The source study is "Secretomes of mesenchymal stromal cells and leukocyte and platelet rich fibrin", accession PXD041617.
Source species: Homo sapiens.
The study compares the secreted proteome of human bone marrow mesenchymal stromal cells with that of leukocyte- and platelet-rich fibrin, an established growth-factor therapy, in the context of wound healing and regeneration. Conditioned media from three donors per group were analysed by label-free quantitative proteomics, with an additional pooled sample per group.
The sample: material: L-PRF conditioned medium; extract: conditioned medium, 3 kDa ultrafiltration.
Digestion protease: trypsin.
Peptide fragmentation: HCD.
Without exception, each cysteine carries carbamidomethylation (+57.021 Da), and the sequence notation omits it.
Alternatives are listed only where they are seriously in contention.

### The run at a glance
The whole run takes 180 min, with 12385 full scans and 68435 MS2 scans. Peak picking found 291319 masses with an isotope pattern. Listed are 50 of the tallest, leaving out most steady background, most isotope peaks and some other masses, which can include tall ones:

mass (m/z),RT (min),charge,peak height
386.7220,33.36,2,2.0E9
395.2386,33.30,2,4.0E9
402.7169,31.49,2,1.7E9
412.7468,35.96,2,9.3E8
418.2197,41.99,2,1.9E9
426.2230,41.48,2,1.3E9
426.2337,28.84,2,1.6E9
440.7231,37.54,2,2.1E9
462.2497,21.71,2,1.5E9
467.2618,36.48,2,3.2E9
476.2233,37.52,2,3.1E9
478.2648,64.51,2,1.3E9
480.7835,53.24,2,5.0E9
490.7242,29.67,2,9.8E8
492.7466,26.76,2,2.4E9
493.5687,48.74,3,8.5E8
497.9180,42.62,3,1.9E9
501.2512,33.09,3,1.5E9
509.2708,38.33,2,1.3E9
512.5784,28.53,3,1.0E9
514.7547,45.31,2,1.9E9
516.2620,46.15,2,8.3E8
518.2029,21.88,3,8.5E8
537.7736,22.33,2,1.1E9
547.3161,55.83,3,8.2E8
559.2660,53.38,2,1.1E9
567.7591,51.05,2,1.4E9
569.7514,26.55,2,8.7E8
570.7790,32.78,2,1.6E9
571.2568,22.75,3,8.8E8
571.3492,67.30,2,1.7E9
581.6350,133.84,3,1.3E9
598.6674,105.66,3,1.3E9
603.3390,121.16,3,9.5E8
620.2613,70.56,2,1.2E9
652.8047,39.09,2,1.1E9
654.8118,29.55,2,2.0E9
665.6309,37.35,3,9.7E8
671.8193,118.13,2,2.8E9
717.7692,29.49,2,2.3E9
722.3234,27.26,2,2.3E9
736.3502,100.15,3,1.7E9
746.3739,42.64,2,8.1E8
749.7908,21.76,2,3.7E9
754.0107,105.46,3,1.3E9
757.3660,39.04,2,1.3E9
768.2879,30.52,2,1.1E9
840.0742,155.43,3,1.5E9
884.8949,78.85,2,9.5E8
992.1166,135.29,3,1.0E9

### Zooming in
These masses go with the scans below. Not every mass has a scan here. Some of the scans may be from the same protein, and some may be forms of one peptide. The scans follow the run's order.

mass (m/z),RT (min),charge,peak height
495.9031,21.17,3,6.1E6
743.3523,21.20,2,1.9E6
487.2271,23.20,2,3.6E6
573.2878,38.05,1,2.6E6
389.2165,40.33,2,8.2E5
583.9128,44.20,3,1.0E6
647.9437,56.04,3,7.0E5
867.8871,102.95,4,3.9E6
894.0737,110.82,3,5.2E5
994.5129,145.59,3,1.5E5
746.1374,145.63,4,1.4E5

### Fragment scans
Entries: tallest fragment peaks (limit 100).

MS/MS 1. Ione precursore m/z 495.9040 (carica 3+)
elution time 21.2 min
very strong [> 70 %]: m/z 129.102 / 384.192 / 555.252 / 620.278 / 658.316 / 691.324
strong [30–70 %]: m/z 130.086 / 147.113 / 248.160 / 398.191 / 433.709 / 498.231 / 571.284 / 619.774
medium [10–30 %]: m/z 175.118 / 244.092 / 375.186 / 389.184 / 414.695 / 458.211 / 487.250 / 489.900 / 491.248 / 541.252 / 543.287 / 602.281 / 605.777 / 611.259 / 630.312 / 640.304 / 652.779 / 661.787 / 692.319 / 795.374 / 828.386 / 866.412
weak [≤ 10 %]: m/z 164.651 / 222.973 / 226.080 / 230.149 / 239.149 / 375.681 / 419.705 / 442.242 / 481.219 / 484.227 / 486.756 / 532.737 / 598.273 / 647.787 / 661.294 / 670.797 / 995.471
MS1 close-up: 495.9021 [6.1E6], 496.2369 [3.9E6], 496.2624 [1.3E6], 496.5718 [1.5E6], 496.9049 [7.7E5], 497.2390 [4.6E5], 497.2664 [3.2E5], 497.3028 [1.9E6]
Identified fragments: 147.113 y1 +K, 248.160 y2 +T, 491.248 y4 +NE, 691.324 y6 +AE, 828.386 y7 +H, 414.695 y7++, 458.211 y8++ +S, 442.242 b4, 571.284 b5 +E, 658.316 b6 +S, 795.374 b7 +H, 398.191 b7++, 866.412 b8 +A, 433.709 b8++, 498.231 b9++ +E, 555.252 b10++ +N, 619.774 b11++ +E, 129.102 y1-H2O, 130.086 y1-NH3, 230.149 y2-H2O, 602.281 y5-H2O, 239.149 b2-NH3, 640.304 b6-H2O, 389.184 b7-H2O++, 611.259 b11-NH3++, 661.294 b12-H2O++, 661.787 b12-NH3++, 543.287 a5, 489.900 p-H2O+++, 226.080 int EN-H2O, 244.092 int EN, 620.278 b11++ 13C
Leading candidate: VREGESHAENETK - firm
Source protein: Caveolae-associated protein 2 (CAVIN2, O95810)

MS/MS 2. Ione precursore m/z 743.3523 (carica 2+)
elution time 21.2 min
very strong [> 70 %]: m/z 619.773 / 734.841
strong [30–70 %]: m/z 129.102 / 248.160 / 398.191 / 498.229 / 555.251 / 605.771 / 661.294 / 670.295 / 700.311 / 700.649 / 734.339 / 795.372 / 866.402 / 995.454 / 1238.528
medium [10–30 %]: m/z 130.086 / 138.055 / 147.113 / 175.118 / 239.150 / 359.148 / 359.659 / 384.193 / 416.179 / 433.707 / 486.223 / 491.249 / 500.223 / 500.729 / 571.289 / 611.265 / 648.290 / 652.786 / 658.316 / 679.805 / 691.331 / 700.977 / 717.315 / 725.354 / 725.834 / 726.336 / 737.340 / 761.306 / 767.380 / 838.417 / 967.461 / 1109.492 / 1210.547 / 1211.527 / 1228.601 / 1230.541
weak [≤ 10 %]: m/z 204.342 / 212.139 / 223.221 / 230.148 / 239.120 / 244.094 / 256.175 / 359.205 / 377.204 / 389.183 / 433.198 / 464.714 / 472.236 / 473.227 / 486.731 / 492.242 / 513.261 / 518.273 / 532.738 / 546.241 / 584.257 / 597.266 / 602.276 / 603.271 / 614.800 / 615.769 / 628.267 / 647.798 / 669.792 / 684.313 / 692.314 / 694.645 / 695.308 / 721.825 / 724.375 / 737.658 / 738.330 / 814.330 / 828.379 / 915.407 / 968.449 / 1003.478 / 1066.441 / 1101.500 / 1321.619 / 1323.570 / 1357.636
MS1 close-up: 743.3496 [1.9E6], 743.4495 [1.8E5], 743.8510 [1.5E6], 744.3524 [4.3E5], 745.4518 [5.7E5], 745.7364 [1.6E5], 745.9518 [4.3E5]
The same neutral mass as scan 1, in a different charge state and at about the same time. Recurring here: scan 1's b9++, b10++, b11++, y1, y2, y4, y6 and y7.
Identified fragments: 147.113 y1 +K, 248.160 y2 +T, 377.204 y3 +E, 491.249 y4 +N, 691.331 y6 +AE, 828.379 y7 +H, 915.407 y8 +S, 1101.500 y10 +GE, 1230.541 y11 +E, 615.769 y11++, 256.175 b2 +VR, 571.289 b5 +EGE, 658.316 b6 +S, 795.372 b7 +H, 398.191 b7++, 866.402 b8 +A, 433.707 b8++, 995.454 b9 +E, 498.229 b9++, 1109.492 b10 +N, 555.251 b10++, 1238.528 b11 +E, 619.773 b11++, 670.295 b12++ +T, 129.102 y1-H2O, 130.086 y1-NH3, 230.148 y2-H2O, 473.227 y4-H2O, 602.276 y5-H2O, 603.271 y5-NH3, 239.150 b2-NH3, 389.183 b7-H2O++, 546.241 b10-H2O++, 611.265 b11-NH3++, 661.294 b12-H2O++, 767.380 a7, 838.417 a8, 967.461 a9, 1210.547 a11, 734.339 p-H2O++, 734.841 p-NH3++, 244.094 int EN
Leading candidate: VREGESHAENETK - firm
Source protein: Caveolae-associated protein 2 (CAVIN2, O95810)

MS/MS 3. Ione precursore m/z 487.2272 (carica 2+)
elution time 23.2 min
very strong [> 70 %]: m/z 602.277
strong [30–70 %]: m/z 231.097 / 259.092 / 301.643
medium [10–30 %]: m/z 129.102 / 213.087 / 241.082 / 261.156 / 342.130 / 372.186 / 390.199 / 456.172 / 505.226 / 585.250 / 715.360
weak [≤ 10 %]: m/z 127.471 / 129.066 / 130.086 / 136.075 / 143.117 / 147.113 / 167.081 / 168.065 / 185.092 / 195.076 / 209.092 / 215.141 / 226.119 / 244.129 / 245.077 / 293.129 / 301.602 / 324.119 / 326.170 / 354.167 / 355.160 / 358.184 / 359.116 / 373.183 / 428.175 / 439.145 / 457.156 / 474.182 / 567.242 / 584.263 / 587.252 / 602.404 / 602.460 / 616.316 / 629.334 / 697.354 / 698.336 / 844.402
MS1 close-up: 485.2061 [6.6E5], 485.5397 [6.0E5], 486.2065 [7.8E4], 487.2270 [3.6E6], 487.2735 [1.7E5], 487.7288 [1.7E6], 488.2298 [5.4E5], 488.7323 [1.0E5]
Identified fragments: 147.113 y1 +K, 261.156 y2 +N, 390.199 y3 +E, 505.226 y4 +D, 602.277 y5 +P, 301.643 y5++, 715.360 y6 +L, 358.184 y6++, 844.402 y7 +E, 259.092 b2 +EE, 129.102 y1-H2O, 130.086 y1-NH3, 244.129 y2-NH3, 372.186 y3-H2O, 585.250 y5-NH3, 293.129 y5-NH3++, 697.354 y6-H2O, 698.336 y6-NH3, 241.082 b2-H2O, 354.167 b3-H2O, 231.097 a2, 185.092 int PD-CO, 213.087 int PD, 245.077 int DE, 324.119 int PDE-H2O, 326.170 int LPD, 342.130 int PDE, 456.172 int PDEN
Leading candidate: EELPDENK - firm
Source protein: Caveolae-associated protein 2 (CAVIN2, O95810)

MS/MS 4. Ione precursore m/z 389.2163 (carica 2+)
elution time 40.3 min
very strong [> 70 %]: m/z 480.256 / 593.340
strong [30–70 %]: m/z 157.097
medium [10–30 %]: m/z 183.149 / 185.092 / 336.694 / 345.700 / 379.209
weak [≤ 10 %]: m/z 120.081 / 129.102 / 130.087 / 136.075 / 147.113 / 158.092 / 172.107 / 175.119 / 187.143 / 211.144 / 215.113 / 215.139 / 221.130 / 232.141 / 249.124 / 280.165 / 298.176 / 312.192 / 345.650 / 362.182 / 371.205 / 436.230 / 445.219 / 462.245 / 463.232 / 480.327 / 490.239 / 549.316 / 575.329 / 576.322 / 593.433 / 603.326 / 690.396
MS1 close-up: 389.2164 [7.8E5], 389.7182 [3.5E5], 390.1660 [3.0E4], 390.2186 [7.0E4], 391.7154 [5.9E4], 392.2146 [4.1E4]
Identified fragments: 175.119 y1 +R, 232.141 y2 +G, 379.209 y3 +F, 480.256 y4 +T, 593.340 y5 +L, 690.396 y6 +P, 345.700 y6++, 185.092 b2 +SP, 298.176 b3 +L, 158.092 y1-NH3, 215.113 y2-NH3, 362.182 y3-NH3, 462.245 y4-H2O, 463.232 y4-NH3, 575.329 y5-H2O, 336.694 y6-H2O++, 280.165 b3-H2O, 157.097 a2, 183.149 int PL-CO, 187.143 int LT-CO, 211.144 int PL, 215.139 int LT, 221.130 int TF-CO, 249.124 int TF, 312.192 int PLT, 120.081 Imm-F
Leading candidate: SPLTFGR - firm
Source protein: Caveolae-associated protein 2 (CAVIN2, O95810)

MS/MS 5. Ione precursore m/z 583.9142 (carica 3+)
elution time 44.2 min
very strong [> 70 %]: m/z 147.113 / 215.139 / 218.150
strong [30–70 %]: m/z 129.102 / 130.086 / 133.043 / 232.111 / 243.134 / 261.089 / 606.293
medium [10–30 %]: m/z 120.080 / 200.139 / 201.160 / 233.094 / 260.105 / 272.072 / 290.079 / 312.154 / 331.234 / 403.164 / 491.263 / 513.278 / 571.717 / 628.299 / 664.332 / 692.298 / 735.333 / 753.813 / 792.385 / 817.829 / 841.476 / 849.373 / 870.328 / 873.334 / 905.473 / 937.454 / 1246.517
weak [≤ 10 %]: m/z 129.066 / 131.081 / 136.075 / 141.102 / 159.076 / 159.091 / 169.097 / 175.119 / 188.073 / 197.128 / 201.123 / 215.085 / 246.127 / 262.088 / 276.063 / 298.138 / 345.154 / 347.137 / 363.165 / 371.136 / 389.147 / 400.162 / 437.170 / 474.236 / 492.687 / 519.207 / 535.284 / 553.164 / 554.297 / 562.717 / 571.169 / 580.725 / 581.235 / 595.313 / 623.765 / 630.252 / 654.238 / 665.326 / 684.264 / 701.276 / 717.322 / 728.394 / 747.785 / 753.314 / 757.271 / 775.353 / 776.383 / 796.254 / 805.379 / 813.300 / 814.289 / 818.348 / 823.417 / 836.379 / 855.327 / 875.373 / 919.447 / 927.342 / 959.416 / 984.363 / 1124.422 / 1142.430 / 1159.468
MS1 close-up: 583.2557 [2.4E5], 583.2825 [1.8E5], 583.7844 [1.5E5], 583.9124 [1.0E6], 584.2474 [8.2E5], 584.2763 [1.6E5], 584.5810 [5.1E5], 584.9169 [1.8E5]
Identified fragments: no assignments
Leading candidate: no reliable match

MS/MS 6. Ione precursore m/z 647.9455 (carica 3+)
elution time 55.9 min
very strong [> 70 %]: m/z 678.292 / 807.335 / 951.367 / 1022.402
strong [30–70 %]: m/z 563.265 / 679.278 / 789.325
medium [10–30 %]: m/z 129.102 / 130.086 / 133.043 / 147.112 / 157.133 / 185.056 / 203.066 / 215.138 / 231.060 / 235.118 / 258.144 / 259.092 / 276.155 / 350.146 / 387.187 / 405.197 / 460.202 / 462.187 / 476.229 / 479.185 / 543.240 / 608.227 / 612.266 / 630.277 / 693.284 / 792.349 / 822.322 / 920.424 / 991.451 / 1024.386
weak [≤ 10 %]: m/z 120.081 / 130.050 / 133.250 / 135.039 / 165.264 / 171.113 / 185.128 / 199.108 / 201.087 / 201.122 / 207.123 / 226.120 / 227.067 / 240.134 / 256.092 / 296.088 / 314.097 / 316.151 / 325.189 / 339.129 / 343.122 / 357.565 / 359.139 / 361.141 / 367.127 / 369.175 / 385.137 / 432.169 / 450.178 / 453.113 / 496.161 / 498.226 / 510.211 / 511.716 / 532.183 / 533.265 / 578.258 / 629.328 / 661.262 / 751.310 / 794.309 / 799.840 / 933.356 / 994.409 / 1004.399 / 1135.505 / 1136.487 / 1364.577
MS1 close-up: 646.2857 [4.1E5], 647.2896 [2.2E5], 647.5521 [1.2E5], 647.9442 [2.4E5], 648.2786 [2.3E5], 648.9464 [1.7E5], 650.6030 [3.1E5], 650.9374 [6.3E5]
Identified fragments: 147.112 y1 +K, 276.155 y2 +E, 405.197 y3 +E, 476.229 y4 +A, 563.265 y5 +S, 678.292 y6 +D, 807.335 y7 +E, 920.424 y8 +L, 991.451 y9 +A, 1364.577 y12 +DEE, 751.310 y13++ +H, 799.840 y14++ +P, 231.060 b2 +DD, 578.258 b5 +LPH, 693.284 b6 +D, 822.322 b7 +E, 951.367 b8 +E, 1022.402 b9 +A, 129.102 y1-H2O, 130.086 y1-NH3, 258.144 y2-H2O, 387.187 y3-H2O, 661.262 y6-NH3, 789.325 y7-H2O, 933.356 b8-H2O, 1004.399 b9-H2O, 203.066 a2, 316.151 a3, 994.409 a9, 157.133 int AL-CO, 185.128 int AL, 201.087 int EA, 207.123 int PH-CO, 235.118 int PH, 259.092 int EE, 350.146 int PHD, 479.185 int PHDE, 608.227 int PHDEE
Leading candidate: DDLPHDEEALEDSAEEK - firm
Source protein: Caveolae-associated protein 2 (CAVIN2, O95810)

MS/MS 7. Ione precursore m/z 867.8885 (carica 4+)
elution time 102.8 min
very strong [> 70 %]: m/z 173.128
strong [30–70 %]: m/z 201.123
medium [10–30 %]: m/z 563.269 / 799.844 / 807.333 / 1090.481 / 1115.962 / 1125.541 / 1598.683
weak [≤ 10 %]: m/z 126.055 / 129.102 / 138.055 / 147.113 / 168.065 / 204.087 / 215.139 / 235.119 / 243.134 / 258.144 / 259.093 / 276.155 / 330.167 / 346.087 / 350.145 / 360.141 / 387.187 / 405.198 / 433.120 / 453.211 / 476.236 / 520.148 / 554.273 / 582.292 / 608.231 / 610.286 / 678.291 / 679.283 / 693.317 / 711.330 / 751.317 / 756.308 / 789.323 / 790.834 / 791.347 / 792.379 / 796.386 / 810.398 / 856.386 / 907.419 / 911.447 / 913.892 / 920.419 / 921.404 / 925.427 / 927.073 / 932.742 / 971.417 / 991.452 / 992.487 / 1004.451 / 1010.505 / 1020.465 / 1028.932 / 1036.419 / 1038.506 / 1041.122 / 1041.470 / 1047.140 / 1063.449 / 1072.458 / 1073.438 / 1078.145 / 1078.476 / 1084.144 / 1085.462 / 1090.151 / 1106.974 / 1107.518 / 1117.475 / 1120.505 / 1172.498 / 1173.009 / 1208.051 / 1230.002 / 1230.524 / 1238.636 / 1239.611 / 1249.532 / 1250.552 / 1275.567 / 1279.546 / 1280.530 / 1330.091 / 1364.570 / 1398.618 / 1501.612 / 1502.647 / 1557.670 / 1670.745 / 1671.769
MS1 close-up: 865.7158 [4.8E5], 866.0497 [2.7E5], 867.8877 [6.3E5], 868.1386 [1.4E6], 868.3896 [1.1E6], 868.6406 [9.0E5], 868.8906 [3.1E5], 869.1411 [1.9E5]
Compared with scan 6, the neutral mass is about 1526.71 Da heavier. Recurring here: that scan's y5, y6, y7, y8, y9, y12, y13++ and y14++.
Identified fragments: 147.113 y1 +K, 276.155 y2 +E, 405.198 y3 +E, 476.236 y4 +A, 563.269 y5 +S, 678.291 y6 +D, 807.333 y7 +E, 920.419 y8 +L, 991.452 y9 +A, 1120.505 y10 +E, 1249.532 y11 +E, 1364.570 y12 +D, 1501.612 y13 +H, 751.317 y13++, 1598.683 y14 +P, 799.844 y14++, 856.386 y15++ +L, 913.892 y16++ +D, 971.417 y17++ +D, 1028.932 y18++ +D, 1072.458 y19++ +S, 1115.962 y20++ +S, 1172.498 y21++ +L, 1230.002 y22++ +D, 1279.546 y23++ +V, 1330.091 y24++ +T, 1398.618 y25++ +H, 932.742 y25+++, 1047.140 y28+++ +ETL, 1090.151 y29+++ +E, 201.123 b2 +SL, 330.167 b3 +E, 810.398 b7, 911.447 b8 +T, 1010.505 b9 +V, 1125.541 b10 +D, 1238.636 b11 +L, 129.102 y1-H2O, 258.144 y2-H2O, 387.187 y3-H2O, 789.323 y7-H2O, 790.834 y14-H2O++, 791.347 y14-NH3++, 1063.449 y19-H2O++, 1106.974 y20-H2O++, 792.379 b7-H2O, 992.487 b9-H2O, 1107.518 b10-H2O, 554.273 b10-H2O++, 1230.524 b22-H2O++, 173.128 a2, 215.139 int TL, 235.119 int PH, 243.134 int LE, 259.093 int EE, 346.087 int DDD, 350.145 int PHD, 360.141 int EET, 433.120 int SDDD, 453.211 int HTVD, 608.231 int PHDEE, 1090.481 y29+++ 13C, 1173.009 y21++ 13C
Leading candidate: SLEETLHTVDLSSDDDLPHDEEALEDSAEEK - firm
Source protein: Caveolae-associated protein 2 (CAVIN2, O95810)

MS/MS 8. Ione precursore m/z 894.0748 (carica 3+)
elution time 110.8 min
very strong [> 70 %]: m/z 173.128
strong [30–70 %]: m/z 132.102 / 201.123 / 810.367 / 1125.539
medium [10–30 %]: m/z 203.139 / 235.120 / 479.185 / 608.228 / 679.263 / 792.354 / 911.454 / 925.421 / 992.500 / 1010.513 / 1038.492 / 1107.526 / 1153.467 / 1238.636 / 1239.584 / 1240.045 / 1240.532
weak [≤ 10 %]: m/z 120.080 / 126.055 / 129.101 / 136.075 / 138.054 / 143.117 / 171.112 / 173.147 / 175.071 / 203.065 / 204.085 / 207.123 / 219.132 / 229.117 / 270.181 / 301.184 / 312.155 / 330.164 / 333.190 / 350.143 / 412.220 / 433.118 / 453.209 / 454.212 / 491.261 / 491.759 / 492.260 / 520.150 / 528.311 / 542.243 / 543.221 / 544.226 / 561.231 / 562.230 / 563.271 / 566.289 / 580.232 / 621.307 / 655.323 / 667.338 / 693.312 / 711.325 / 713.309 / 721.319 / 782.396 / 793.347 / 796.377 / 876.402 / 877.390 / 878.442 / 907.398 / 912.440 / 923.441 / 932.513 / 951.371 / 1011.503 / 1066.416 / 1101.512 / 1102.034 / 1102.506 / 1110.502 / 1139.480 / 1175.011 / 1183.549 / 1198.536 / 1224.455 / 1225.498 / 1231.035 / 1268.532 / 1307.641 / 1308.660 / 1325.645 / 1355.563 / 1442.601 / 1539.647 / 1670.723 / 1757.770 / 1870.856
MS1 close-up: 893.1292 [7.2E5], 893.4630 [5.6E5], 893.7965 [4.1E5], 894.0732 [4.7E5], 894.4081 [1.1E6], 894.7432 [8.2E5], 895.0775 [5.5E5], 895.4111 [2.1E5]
Against scan 7, the neutral mass is about 788.32 Da lighter. The peaks in common include that scan's b2, b3, b8, b9, b10 and b11. Moved by the same mass: that scan's y8 to 132.102 (y1 here), y14 to 810.367 (y7 here).
Identified fragments: 132.102 y1 +L, 203.139 y2 +A, 713.309 y6, 810.367 y7 +P, 923.441 y8 +L, 1038.492 y9 +D, 1268.532 y11 +DD, 1355.563 y12 +S, 1442.601 y13 +S, 1670.723 y15 +DL, 1240.532 y22++, 201.123 b2 +SL, 330.164 b3 +E, 911.454 b8, 1010.513 b9 +V, 1125.539 b10 +D, 563.271 b10++, 1238.636 b11 +L, 1325.645 b12 +S, 1757.770 b16, 1870.856 b17 +L, 1110.502 b20++ +PHD, 1175.011 b21++ +E, 792.354 y7-H2O, 1102.506 y20-H2O++, 312.155 b3-H2O, 542.243 b5-H2O, 655.323 b6-H2O, 992.500 b9-H2O, 1107.526 b10-H2O, 1307.641 b12-H2O, 1101.512 b20-H2O++, 173.128 a2, 175.071 int SS, 203.065 int SD, 207.123 int PH-CO, 229.117 int DL, 235.120 int PH, 350.143 int PHD, 433.118 int SDDD, 453.209 int HTVD, 479.185 int PHDE, 608.228 int PHDEE, 679.263 int PHDEEA
Leading candidate: SLEETLHTVDLSSDDDLPHDEEAL - firm
Source protein: Caveolae-associated protein 2 (CAVIN2, O95810)

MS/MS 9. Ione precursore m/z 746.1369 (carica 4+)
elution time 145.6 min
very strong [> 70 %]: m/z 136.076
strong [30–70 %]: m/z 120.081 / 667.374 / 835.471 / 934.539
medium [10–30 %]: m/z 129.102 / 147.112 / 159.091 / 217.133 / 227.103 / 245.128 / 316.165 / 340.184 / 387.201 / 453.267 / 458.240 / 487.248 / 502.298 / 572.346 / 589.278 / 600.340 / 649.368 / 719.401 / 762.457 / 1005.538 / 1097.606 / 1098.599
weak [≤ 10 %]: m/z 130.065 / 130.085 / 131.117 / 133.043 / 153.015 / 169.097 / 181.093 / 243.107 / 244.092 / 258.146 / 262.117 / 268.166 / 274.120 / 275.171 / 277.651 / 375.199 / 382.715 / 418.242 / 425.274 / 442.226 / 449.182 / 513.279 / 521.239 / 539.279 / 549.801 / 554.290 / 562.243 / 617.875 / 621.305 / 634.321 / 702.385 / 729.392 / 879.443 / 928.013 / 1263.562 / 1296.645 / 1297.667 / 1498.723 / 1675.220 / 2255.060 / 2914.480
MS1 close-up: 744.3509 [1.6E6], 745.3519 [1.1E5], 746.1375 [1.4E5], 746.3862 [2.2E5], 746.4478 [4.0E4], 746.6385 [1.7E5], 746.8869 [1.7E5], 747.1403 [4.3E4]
Identified fragments: 147.112 y1 +K, 275.171 y2 +Q, 502.298 y4 +NL, 649.368 y5 +F, 762.457 y6 +L, 1005.538 y8 +NE, 1296.645 y10 +YQ, 1498.723 y12 +AM, 554.290 b5, 277.651 b5++, 667.374 b6 +L, 382.715 b7++ +P, 835.471 b8 +A, 418.242 b8++, 934.539 b9 +V, 1097.606 b10 +Y, 1297.667 b23++, 129.102 y1-H2O, 130.085 y1-NH3, 258.146 y2-NH3, 169.097 b3-H2O++, 217.133 int PF-CO, 227.103 int PE, 243.107 int QN, 244.092 int NE, 245.128 int PF, 262.117 int FN, 268.166 int PAV, 274.120 int AAM, 316.165 int PFA, 387.201 int PFAA, 458.240 int PFAAA, 589.278 int PFAAAM, 120.081 Imm-F, 136.076 Imm-Y, 1098.599 b10 13C
Leading candidate: KPEAQLPAVYPFAAAMYQNELFNLQK - firm
Source protein: Ras GTPase-activating-like protein IQGAP2 (IQGAP2, Q13576)

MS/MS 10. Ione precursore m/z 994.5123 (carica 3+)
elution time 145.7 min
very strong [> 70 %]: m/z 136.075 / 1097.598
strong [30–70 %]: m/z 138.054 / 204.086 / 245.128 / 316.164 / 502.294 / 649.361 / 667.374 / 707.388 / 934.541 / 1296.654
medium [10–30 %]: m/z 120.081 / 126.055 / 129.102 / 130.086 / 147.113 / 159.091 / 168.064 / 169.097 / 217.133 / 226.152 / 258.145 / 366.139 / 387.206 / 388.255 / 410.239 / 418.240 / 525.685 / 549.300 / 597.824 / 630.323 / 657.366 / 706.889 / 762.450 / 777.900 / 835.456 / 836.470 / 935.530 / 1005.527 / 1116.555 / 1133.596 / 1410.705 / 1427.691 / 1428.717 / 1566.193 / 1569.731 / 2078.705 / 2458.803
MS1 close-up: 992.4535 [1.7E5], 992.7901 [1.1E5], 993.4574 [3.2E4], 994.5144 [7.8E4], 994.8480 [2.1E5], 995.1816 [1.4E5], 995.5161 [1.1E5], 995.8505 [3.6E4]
Same neutral mass as scan 9, at another charge and at about the same time. The peaks in common include scan 9's b9, b10, y1, y4, y5, y6, y8 and y10.
Identified fragments: 147.113 y1 +K, 388.255 y3 +LQ, 502.294 y4 +N, 649.361 y5 +F, 762.450 y6 +L, 1005.527 y8 +NE, 1133.596 y9 +Q, 1296.654 y10 +Y, 1427.691 y11 +M, 226.152 b2 +KP, 667.374 b6, 835.456 b8 +PA, 418.240 b8++, 934.541 b9 +V, 1097.598 b10 +Y, 549.300 b10++, 597.824 b11++ +P, 706.889 b13++ +FA, 129.102 y1-H2O, 130.086 y1-NH3, 258.145 y2-NH3, 1116.555 y9-NH3, 169.097 b3-H2O++, 217.133 int PF-CO, 245.128 int PF, 316.164 int PFA, 410.239 int AQLP, 120.081 Imm-F, 136.075 Imm-Y
Leading candidate: KPEAQLPAVYPFAAAMYQNELFNLQK - firm
Source protein: Ras GTPase-activating-like protein IQGAP2 (IQGAP2, Q13576)

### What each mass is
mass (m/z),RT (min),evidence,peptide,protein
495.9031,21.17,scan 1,VREGESHAENETK,CAVIN2
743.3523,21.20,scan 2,VREGESHAENETK,CAVIN2
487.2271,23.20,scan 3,EELPDENK,CAVIN2
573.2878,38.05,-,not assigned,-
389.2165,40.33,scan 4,SPLTFGR,CAVIN2
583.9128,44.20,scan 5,not assigned,-
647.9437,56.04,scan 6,DDLPHDEEALEDSAEEK,CAVIN2
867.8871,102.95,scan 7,SLEETLHTVDLSSDDDLPHDEEALEDSAEEK,CAVIN2
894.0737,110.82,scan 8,SLEETLHTVDLSSDDDLPHDEEAL,CAVIN2
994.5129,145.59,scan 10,KPEAQLPAVYPFAAAMYQNELFNLQK,IQGAP2
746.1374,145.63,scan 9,KPEAQLPAVYPFAAAMYQNELFNLQK,IQGAP2

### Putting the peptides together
- Scans 1, 2, 3, 4, 6, 7 and 8: 6 peptides of Caveolae-associated protein 2 (CAVIN2, O95810). These scans cover residues 184-222, 293-299 and 302-314 of its 425 residues.